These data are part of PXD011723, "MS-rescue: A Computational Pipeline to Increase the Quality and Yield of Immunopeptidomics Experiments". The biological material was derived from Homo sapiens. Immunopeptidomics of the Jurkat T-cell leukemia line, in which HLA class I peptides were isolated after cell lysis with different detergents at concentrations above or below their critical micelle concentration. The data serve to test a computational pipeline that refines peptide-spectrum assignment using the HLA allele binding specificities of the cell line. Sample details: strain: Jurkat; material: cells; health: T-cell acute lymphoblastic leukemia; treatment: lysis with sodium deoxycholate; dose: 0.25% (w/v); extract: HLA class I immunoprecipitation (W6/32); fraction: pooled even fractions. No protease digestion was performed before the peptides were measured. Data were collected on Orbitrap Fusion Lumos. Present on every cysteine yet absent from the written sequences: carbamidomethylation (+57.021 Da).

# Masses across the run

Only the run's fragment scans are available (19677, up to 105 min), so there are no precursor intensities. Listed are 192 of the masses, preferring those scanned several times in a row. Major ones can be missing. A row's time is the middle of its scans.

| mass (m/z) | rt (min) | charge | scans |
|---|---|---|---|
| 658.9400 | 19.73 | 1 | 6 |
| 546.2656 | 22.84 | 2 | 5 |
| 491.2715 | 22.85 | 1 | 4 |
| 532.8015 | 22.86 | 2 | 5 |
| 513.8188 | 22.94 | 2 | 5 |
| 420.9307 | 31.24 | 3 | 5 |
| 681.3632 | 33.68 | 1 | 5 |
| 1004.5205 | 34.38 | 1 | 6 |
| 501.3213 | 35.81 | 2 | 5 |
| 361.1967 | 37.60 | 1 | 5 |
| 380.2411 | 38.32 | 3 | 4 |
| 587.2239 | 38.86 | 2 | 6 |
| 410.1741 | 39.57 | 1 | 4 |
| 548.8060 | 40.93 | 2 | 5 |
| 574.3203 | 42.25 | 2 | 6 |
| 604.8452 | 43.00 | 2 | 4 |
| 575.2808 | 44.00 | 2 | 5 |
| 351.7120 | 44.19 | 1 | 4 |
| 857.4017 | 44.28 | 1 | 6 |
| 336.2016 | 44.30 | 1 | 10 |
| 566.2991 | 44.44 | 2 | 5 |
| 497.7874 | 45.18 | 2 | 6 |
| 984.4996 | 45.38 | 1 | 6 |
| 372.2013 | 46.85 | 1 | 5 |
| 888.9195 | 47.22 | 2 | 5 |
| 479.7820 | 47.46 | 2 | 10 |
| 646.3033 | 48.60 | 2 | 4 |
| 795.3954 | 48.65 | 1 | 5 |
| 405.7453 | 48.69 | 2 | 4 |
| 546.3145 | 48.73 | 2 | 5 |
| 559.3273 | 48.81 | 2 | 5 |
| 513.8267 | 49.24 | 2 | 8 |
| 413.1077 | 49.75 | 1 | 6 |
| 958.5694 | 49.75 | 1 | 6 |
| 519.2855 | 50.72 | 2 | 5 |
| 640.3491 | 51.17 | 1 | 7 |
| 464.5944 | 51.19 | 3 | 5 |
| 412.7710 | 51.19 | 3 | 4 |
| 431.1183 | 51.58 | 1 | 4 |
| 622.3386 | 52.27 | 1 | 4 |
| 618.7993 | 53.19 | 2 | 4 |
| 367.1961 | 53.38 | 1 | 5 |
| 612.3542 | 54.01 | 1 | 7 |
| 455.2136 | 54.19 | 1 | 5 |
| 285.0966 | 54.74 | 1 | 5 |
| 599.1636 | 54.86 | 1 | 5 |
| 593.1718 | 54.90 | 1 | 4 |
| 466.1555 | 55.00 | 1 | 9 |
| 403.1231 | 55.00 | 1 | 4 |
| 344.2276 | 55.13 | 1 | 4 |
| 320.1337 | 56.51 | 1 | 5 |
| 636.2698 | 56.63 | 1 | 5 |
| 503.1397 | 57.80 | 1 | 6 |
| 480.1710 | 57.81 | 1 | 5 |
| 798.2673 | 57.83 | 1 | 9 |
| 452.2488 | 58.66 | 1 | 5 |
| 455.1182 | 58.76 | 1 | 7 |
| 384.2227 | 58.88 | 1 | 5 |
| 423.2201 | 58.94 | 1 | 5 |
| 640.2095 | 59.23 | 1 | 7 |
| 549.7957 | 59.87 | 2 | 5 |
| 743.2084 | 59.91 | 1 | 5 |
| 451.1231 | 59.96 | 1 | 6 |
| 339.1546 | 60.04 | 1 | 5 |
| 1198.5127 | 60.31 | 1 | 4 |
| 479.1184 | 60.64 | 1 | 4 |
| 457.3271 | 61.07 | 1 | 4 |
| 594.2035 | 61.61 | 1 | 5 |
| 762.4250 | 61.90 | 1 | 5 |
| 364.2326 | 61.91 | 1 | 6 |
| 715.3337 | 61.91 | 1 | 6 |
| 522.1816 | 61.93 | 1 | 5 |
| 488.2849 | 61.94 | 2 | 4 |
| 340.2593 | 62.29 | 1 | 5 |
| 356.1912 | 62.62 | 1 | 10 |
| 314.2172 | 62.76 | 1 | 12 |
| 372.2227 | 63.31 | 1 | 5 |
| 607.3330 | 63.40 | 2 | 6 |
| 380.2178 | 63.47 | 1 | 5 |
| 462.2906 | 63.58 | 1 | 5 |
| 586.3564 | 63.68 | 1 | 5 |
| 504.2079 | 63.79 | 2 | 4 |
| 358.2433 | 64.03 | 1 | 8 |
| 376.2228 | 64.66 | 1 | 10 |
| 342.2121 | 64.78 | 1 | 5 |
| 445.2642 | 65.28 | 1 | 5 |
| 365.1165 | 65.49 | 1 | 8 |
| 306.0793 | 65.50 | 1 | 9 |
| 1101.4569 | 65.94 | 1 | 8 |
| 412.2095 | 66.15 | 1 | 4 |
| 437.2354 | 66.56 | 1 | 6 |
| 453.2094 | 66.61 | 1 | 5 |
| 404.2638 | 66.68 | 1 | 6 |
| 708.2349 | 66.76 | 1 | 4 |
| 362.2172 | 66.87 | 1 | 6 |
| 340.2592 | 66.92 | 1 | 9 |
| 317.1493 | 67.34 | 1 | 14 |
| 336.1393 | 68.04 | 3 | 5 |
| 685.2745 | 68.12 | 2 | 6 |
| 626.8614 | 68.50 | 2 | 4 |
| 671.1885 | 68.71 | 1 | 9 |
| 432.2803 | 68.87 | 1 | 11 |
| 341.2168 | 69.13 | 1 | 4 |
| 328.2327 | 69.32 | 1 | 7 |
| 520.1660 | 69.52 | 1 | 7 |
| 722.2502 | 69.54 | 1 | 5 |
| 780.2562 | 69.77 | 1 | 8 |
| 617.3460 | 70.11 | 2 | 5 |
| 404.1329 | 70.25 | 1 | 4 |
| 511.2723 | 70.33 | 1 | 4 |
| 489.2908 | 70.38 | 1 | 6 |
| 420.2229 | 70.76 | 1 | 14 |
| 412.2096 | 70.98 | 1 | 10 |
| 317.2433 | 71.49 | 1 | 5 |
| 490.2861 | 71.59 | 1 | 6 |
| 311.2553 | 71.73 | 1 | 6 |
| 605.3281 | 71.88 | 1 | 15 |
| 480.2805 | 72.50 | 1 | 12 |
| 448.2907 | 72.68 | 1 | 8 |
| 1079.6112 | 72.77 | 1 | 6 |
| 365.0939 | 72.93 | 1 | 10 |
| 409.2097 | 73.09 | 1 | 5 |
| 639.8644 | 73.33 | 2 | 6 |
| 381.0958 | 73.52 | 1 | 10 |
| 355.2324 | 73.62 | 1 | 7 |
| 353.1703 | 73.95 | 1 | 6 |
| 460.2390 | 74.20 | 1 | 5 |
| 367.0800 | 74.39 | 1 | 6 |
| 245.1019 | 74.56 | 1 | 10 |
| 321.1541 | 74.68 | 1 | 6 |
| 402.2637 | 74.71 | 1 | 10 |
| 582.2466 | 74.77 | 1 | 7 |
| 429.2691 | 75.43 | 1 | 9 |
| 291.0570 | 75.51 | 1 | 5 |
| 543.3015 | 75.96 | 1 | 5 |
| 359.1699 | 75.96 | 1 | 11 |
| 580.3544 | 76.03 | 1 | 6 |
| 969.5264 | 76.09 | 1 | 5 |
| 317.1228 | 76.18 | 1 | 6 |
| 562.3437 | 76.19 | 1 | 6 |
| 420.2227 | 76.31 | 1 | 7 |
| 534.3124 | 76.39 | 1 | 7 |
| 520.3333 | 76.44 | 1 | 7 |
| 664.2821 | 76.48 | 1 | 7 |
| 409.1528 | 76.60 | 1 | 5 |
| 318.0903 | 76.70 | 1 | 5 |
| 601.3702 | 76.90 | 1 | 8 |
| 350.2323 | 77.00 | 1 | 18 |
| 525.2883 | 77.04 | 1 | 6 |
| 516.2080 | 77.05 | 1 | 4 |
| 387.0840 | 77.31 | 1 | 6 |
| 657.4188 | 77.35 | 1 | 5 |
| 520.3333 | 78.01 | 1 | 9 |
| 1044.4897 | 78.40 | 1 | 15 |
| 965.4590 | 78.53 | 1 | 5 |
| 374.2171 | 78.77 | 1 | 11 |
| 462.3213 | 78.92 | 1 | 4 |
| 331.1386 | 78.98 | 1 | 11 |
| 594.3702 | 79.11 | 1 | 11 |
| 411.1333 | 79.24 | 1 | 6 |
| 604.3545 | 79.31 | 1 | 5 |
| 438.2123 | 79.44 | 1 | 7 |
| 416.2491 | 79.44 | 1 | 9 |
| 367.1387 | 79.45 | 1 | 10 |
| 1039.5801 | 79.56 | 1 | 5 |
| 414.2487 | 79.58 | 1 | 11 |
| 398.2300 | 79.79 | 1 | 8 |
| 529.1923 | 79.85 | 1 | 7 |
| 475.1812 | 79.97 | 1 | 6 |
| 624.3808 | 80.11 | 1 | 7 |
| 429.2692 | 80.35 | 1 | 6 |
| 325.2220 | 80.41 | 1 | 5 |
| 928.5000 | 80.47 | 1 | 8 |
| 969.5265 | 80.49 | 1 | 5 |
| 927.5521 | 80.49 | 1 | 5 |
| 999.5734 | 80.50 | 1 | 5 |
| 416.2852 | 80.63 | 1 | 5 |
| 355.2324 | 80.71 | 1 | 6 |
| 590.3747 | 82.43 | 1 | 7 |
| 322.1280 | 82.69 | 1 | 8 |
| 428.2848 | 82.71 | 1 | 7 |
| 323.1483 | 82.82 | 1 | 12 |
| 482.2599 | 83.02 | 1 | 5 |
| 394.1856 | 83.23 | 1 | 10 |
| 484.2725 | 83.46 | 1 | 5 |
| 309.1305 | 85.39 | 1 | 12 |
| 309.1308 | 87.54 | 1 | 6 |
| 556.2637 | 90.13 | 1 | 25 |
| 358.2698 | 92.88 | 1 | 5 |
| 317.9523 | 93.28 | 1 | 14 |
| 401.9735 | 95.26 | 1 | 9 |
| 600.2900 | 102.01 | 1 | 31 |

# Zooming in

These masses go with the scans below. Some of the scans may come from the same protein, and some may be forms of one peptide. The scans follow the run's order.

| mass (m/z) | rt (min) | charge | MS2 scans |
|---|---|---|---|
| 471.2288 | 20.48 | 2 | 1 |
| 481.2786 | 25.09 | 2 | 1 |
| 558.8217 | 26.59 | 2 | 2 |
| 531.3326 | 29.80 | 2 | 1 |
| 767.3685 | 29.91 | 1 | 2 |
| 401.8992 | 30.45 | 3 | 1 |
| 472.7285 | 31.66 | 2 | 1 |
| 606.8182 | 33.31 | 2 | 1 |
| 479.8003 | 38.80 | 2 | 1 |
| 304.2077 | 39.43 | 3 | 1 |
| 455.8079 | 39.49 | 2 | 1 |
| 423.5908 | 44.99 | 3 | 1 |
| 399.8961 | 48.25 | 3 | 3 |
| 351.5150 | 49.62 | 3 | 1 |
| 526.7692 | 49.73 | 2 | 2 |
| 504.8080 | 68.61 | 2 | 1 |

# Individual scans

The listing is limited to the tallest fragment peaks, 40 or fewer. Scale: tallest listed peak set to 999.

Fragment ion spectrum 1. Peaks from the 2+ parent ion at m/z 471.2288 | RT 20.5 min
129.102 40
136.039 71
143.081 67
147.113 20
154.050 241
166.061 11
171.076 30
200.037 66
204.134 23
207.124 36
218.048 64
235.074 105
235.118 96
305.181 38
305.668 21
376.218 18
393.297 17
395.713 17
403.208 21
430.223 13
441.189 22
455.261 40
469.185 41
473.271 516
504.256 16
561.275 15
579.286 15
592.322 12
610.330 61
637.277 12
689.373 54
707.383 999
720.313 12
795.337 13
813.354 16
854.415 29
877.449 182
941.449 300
Fragment annotation: 147.11 -> y(1) +K; 204.13 -> y(2) +G; 305.18 -> y(3) +T; 376.22 -> y(4) +A; 473.27 -> y(5) +P; 610.33 -> y(6) +H; 305.67 -> y(6)++; 707.38 -> y(7) +P; 854.42 -> y(8) +M[+15.9949]; 235.07 -> b(2) +SM[+15.9949]; 469.19 -> b(4) +PH; 637.28 -> b(6) +PA; 795.34 -> b(8) +TG; 129.10 -> y(1)-H2O; 455.26 -> y(5)-H2O; 592.32 -> y(6)-H2O; 689.37 -> y(7)-H2O; 171.08 -> b(2)-CH4SO; 720.31 -> b(7)-H2O; 441.19 -> a(4); 941.45 -> parent; 207.12 -> internal PH-CO; 235.12 -> internal PH; 403.21 -> internal PHPA; 504.26 -> internal PHPAT; 561.28 -> internal PHPATG
Hits:
1. SM[+15.9949]PHPATGK (99%)

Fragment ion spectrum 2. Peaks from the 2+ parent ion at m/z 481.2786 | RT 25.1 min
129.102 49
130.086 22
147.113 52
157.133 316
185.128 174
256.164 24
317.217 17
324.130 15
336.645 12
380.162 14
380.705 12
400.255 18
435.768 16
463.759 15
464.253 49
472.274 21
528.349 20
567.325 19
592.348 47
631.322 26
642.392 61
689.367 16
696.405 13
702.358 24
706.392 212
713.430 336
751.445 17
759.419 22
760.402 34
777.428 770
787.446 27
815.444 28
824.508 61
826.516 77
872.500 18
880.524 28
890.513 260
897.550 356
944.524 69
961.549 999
Fragment annotation: 147.11 -> y(1) +K; 317.22 -> y(3) +GL; 464.25 -> y(4) +M[+15.9949]; 592.35 -> y(5) +K; 706.39 -> y(6) +N; 777.43 -> y(7) +A; 890.51 -> y(8) +L; 185.13 -> b(2) +AL; 256.16 -> b(3) +A; 702.36 -> b(7); 815.44 -> b(8) +L; 129.10 -> y(1)-H2O; 130.09 -> y(1)-NH3; 400.26 -> y(4)-CH4SO; 528.35 -> y(5)-CH4SO; 642.39 -> y(6)-CH4SO; 689.37 -> y(6)-NH3; 713.43 -> y(7)-CH4SO; 760.40 -> y(7)-NH3; 380.71 -> y(7)-NH3++; 826.52 -> y(8)-CH4SO; 751.45 -> b(8)-CH4SO; 157.13 -> a(2); 787.45 -> a(8); 472.27 -> parent-H2O++; 961.55 -> parent
Hits:
1. ALANKM[+15.9949]GLK (99%)

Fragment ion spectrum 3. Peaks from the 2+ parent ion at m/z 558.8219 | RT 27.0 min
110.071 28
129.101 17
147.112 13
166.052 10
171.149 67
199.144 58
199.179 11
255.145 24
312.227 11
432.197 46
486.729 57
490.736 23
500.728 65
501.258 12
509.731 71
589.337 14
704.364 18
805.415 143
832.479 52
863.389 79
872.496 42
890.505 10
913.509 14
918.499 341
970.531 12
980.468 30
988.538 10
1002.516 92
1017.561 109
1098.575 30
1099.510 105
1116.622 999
Fragment annotation: 147.11 -> y(1) +K; 589.34 -> y(5); 704.36 -> y(6) +D; 805.42 -> y(7) +T; 918.50 -> y(8) +I; 1017.56 -> y(9) +V; 199.14 -> b(2) +VV; 312.23 -> b(3) +I; 913.51 -> b(8); 970.53 -> b(9) +G; 129.10 -> y(1)-H2O; 171.15 -> a(2)
Hits:
1. VVITDRQTGK (99%)

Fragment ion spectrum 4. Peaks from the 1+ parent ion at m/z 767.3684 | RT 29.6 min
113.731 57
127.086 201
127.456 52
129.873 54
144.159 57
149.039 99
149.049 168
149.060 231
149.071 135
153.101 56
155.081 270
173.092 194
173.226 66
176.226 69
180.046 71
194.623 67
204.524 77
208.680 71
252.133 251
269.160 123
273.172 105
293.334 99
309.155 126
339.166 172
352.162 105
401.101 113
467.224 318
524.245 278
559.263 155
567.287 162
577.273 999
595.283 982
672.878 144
Fragment annotation: 173.09 -> y(2) +PG; 155.08 -> b(2) +GP; 252.13 -> b(3) +P; 309.16 -> b(4) +G; 467.22 -> b(6) +SA; 524.25 -> b(7) +G; 595.28 -> b(8) +A; 577.27 -> b(8)-H2O; 127.09 -> a(2); 567.29 -> a(8); 339.17 -> internal PPGS
Hits:
1. GPPGSAGAPG (98%)

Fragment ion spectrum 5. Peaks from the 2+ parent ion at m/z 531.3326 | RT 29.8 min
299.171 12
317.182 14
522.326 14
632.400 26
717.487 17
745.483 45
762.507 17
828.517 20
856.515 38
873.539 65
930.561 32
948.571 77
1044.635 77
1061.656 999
Fragment annotation: 317.18 -> y(3) +QGL; 948.57 -> y(8); 632.40 -> b(5); 745.48 -> b(6) +I; 873.54 -> b(7) +Q; 930.56 -> b(8) +G; 299.17 -> y(3)-H2O; 856.52 -> b(7)-NH3; 717.49 -> a(6); 522.33 -> parent-H2O++; 1061.66 -> parent
Hits:
1. LPRKHIQGL (99%)

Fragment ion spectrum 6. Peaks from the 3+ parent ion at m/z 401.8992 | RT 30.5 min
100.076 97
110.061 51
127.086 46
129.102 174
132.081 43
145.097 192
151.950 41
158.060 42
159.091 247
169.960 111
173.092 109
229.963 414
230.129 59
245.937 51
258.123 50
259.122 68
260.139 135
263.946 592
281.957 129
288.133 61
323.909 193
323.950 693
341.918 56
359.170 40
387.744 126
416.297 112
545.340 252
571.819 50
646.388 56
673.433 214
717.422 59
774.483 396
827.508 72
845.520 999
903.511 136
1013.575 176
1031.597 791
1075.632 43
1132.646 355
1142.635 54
Fragment annotation: 416.30 -> y(3) +LRK; 545.34 -> y(4) +E; 673.43 -> y(5) +K; 774.48 -> y(6) +T; 387.74 -> y(6)++; 845.52 -> y(7) +A; 1031.60 -> y(8) +W; 1132.65 -> y(9) +T; 173.09 -> b(2) +AT; 359.17 -> b(3) +W; 129.10 -> y(1)-H2O; 827.51 -> y(7)-H2O; 145.10 -> a(2); 230.13 -> internal WA-CO; 258.12 -> internal WA; 260.14 -> internal TW-CO; 288.13 -> internal TW; 159.09 -> immonium W
Hits:
1. ATWATKELRK (99%)

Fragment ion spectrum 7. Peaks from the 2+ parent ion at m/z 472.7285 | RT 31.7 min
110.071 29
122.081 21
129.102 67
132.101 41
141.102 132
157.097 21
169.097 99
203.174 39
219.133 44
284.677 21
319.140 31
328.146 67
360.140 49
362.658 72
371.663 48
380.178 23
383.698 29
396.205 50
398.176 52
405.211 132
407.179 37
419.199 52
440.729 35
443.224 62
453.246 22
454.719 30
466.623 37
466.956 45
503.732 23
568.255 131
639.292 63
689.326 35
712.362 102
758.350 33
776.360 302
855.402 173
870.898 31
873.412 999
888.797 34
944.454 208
Fragment annotation: 132.10 -> y(1) +L; 219.13 -> y(2) +S; 443.22 -> y(4) +HS; 689.33 -> y(6) +M[+15.9949]V; 776.36 -> y(7) +S; 873.41 -> y(8) +P; 169.10 -> b(2) +AP; 639.29 -> b(6); 407.18 -> b(8)++ +SS; 712.36 -> y(7)-CH4SO; 758.35 -> y(7)-H2O; 855.40 -> y(8)-H2O; 398.18 -> b(8)-H2O++; 141.10 -> a(2); 440.73 -> parent-CH4SO++; 944.45 -> parent; 568.26 -> internal PSM[+15.9949]VH; 110.07 -> immonium H
Hits:
1. APSM[+15.9949]VHSSL (98%)

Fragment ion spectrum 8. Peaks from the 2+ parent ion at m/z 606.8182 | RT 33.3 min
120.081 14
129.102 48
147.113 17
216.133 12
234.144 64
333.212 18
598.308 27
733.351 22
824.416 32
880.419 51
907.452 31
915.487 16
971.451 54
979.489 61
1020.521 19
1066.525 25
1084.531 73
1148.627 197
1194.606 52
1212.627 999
Fragment annotation: 147.11 -> y(1) +K; 234.14 -> y(2) +S; 333.21 -> y(3) +V; 824.42 -> y(7); 971.45 -> y(8) +M[+15.9949]; 1084.53 -> y(9) +L; 733.35 -> b(6); 880.42 -> b(7) +F; 979.49 -> b(8) +V; 1066.53 -> b(9) +S; 129.10 -> y(1)-H2O; 216.13 -> y(2)-H2O; 907.45 -> y(8)-CH4SO; 915.49 -> b(8)-CH4SO; 598.31 -> parent-NH3++; 1212.63 -> parent; 120.08 -> immonium F
Hits:
1. KLM[+15.9949]ENTFVSK (99%)

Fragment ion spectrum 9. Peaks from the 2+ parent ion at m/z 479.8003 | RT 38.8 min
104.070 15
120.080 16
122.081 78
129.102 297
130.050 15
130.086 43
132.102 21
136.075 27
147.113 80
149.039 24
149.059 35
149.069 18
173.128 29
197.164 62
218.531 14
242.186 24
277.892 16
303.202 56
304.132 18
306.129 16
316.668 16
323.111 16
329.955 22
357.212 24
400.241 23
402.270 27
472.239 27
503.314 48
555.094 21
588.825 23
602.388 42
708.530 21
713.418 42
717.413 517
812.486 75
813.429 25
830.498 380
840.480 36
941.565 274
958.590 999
Fragment annotation: 147.11 -> y(1) +K; 303.20 -> y(3) +GV; 402.27 -> y(4) +V; 503.31 -> y(5) +T; 602.39 -> y(6) +V; 717.41 -> y(7) +D; 830.50 -> y(8) +I; 242.19 -> b(2) +KI; 357.21 -> b(3) +D; 713.42 -> b(7); 812.49 -> b(8) +V; 129.10 -> y(1)-H2O; 130.09 -> y(1)-NH3; 958.59 -> parent
Hits:
1. KIDVTVGVK (99%)

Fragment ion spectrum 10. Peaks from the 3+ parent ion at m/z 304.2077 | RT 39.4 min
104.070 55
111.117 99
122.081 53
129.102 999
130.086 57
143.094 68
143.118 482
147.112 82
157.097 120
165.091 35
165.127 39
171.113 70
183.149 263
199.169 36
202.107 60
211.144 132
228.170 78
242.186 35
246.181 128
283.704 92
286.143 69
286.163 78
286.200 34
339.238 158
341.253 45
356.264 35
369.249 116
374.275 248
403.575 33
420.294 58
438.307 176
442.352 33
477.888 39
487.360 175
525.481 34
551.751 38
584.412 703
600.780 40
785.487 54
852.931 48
Fragment annotation: 147.11 -> y(1) +K; 246.18 -> y(2) +V; 374.28 -> y(3) +K; 487.36 -> y(4) +I; 584.41 -> y(5) +P; 171.11 -> b(2) +AV; 129.10 -> y(1)-H2O; 130.09 -> y(1)-NH3; 228.17 -> y(2)-H2O; 356.26 -> y(3)-H2O; 143.12 -> a(2); 339.24 -> internal PIK; 341.25 -> internal IKV; 438.31 -> internal VPIK
Hits:
1. AVGVPIKVK (99%)

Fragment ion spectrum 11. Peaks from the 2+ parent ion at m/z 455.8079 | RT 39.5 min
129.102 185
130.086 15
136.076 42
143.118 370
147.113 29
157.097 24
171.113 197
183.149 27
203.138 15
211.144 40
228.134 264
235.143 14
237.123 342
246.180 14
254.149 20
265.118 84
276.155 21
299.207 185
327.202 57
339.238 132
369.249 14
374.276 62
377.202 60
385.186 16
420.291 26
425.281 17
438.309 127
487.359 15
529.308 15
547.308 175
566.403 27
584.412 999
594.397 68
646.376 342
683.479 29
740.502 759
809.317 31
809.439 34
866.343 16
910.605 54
Same neutral mass as scan 10, in a different charge state and at about the same time. Recurring here: scan 10's b(2), y(1), y(2), y(3), y(4) and y(5).
Fragment annotation: 147.11 -> y(1) +K; 246.18 -> y(2) +V; 374.28 -> y(3) +K; 487.36 -> y(4) +I; 584.41 -> y(5) +P; 683.48 -> y(6) +V; 740.50 -> y(7) +G; 420.29 -> y(8)++ +V; 171.11 -> b(2) +AV; 228.13 -> b(3) +G; 327.20 -> b(4) +V; 129.10 -> y(1)-H2O; 130.09 -> y(1)-NH3; 143.12 -> a(2); 299.21 -> a(4); 910.61 -> parent; 157.10 -> internal VG; 183.15 -> internal PI-CO; 211.14 -> internal PI; 254.15 -> internal GVP; 339.24 -> internal PIK; 438.31 -> internal VPIK
Hits:
1. AVGVPIKVK (99%)

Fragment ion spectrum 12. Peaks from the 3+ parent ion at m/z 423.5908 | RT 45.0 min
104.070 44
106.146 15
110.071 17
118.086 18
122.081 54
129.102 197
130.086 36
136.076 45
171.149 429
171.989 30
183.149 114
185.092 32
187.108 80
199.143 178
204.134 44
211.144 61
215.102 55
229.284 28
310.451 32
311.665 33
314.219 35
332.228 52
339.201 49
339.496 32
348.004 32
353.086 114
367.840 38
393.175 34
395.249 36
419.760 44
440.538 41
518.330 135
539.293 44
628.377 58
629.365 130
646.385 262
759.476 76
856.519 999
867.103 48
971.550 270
Fragment annotation: 204.13 -> y(2) +GK; 332.23 -> y(3) +K; 518.33 -> y(5) +SV; 646.39 -> y(6) +Q; 759.48 -> y(7) +I; 856.52 -> y(8) +P; 971.55 -> y(9) +D; 199.14 -> b(2) +VV; 129.10 -> y(1)-H2O; 130.09 -> y(1)-NH3; 187.11 -> y(2)-NH3; 314.22 -> y(3)-H2O; 628.38 -> y(6)-H2O; 629.37 -> y(6)-NH3; 419.76 -> y(8)-H2O++; 171.15 -> a(2); 183.15 -> internal PI-CO; 211.14 -> internal PI; 215.10 -> internal VD; 339.20 -> internal PIQ
Hits:
1. VVVDPIQSVKGK (99%)

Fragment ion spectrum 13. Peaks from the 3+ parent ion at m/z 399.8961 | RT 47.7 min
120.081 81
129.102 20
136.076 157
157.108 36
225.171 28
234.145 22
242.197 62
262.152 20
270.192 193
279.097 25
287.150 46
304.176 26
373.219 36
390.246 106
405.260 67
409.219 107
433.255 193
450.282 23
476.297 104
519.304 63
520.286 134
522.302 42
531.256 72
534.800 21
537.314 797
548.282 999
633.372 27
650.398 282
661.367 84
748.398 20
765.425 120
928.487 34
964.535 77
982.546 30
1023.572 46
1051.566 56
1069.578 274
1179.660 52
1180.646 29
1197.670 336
Fragment annotation: 234.15 -> y(2) +SK; 390.25 -> y(3) +R; 537.31 -> y(4) +F; 650.40 -> y(5) +I; 765.43 -> y(6) +D; 928.49 -> y(7) +Y; 270.19 -> b(2) +RI; 433.26 -> b(3) +Y; 548.28 -> b(4) +D; 661.37 -> b(5) +I; 964.54 -> b(7) +FR; 1051.57 -> b(8) +S; 129.10 -> y(1)-H2O; 373.22 -> y(3)-NH3; 519.30 -> y(4)-H2O; 520.29 -> y(4)-NH3; 633.37 -> y(5)-NH3; 748.40 -> y(6)-NH3; 531.26 -> b(4)-NH3; 242.20 -> a(2); 405.26 -> a(3); 1023.57 -> a(8); 1197.67 -> parent; 279.10 -> internal YD; 304.18 -> internal FR; 120.08 -> immonium F; 136.08 -> immonium Y
Hits:
1. RIYDIFRSK (99%)

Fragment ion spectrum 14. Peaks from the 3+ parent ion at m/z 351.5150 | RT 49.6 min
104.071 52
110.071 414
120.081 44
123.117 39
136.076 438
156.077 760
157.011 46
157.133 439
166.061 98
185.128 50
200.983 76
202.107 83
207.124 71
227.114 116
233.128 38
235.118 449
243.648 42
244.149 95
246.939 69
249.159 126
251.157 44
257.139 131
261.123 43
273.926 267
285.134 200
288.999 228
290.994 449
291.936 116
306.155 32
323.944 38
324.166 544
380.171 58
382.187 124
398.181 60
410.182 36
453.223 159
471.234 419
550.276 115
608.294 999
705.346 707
Fragment annotation: 156.08 -> y(1) +H; 227.11 -> y(2) +A; 324.17 -> y(3) +P; 471.23 -> y(4) +F; 608.29 -> y(5) +H; 705.35 -> y(6) +P; 185.13 -> b(2) +AL; 306.16 -> y(3)-H2O; 453.22 -> y(4)-H2O; 157.13 -> a(2); 207.12 -> internal PH-CO; 233.13 -> internal YP-CO; 235.12 -> internal PH; 257.14 -> internal HF-CO; 261.12 -> internal YP; 285.13 -> internal HF; 382.19 -> internal PHF; 398.18 -> internal YPH; 550.28 -> internal PHFPA; 110.07 -> immonium H; 120.08 -> immonium F; 136.08 -> immonium Y
Hits:
1. ALYPHFPAH (99%)

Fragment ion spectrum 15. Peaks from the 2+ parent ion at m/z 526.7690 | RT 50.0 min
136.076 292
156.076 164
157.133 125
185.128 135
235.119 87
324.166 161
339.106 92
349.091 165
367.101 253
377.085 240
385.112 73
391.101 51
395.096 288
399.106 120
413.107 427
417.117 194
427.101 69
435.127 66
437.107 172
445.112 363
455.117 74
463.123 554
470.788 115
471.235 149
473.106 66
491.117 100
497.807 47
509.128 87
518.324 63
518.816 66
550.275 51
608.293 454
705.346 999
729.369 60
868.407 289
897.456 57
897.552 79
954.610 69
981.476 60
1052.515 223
Same neutral mass as scan 14, in a different charge state and at about the same time. Recurring here: that scan's b(2), y(1), y(3), y(4), y(5) and y(6).
Fragment annotation: 156.08 -> y(1) +H; 324.17 -> y(3) +PA; 471.24 -> y(4) +F; 608.29 -> y(5) +H; 705.35 -> y(6) +P; 868.41 -> y(7) +Y; 185.13 -> b(2) +AL; 729.37 -> b(6); 897.46 -> b(8) +PA; 157.13 -> a(2); 235.12 -> internal PH; 550.28 -> internal PHFPA; 136.08 -> immonium Y
Hits:
1. ALYPHFPAH (99%)

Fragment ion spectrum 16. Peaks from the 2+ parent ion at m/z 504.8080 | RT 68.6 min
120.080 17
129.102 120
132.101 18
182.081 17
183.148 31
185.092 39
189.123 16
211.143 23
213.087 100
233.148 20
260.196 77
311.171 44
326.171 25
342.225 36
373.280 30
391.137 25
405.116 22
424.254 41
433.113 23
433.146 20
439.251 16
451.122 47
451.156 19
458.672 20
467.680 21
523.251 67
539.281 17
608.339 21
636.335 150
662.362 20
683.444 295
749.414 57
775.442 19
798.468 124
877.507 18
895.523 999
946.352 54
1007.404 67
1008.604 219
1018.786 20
Fragment annotation: 132.10 -> y(1) +L; 260.20 -> y(2) +K; 373.28 -> y(3) +I; 683.44 -> y(6) +PNV; 342.23 -> y(6)++; 798.47 -> y(7) +D; 895.52 -> y(8) +P; 211.14 -> b(2) +IP; 326.17 -> b(3) +D; 636.34 -> b(6) +PNV; 749.41 -> b(7) +I; 877.51 -> b(8) +K; 183.15 -> a(2); 608.34 -> a(6); 1008.60 -> parent; 185.09 -> internal PD-CO; 213.09 -> internal PD; 311.17 -> internal PNV; 424.25 -> internal PNVI; 523.25 -> internal PDPNV
Hits:
1. IPDPNVIKL (99%)

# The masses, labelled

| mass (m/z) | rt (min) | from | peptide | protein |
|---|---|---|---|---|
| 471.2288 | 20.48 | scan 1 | SM[+15.9949]PHPATGK | TCOF1 |
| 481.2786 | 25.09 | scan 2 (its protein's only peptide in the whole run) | ALANKM[+15.9949]GLK | BECN1 (rests on one peptide) |
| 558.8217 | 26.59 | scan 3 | VVITDRQTGK | RBM38 (or a close relative) |
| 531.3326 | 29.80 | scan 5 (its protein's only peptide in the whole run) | LPRKHIQGL | EIF2D (rests on one peptide) |
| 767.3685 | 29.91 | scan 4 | GPPGSAGAPG | COL1A1 |
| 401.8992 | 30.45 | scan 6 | ATWATKELRK | KPNB1 |
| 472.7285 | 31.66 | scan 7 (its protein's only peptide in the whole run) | APSM[+15.9949]VHSSL | NFIL3 (rests on one peptide) |
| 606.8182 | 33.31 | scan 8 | KLM[+15.9949]ENTFVSK | DNA2 |
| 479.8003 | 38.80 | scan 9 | KIDVTVGVK | DNA2 |
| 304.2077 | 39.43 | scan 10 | AVGVPIKVK | VPS13C |
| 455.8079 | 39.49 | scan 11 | AVGVPIKVK | VPS13C |
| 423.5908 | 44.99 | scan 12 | VVVDPIQSVKGK | PSMD14 |
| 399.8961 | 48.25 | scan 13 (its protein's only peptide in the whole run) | RIYDIFRSK | AMPD3 (rests on one peptide) |
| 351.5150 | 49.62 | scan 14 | ALYPHFPAH | ANAPC1 |
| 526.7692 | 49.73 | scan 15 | ALYPHFPAH | ANAPC1 |
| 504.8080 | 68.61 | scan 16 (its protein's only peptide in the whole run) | IPDPNVIKL | DDX25 (rests on one peptide) |

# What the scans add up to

- Scans 8 and 9: 2 peptides of DNA replication ATP-dependent helicase/nuclease DNA2 (DNA2, P51530). These scans cover residues 275-283 and 580-589 of its 1060 residues.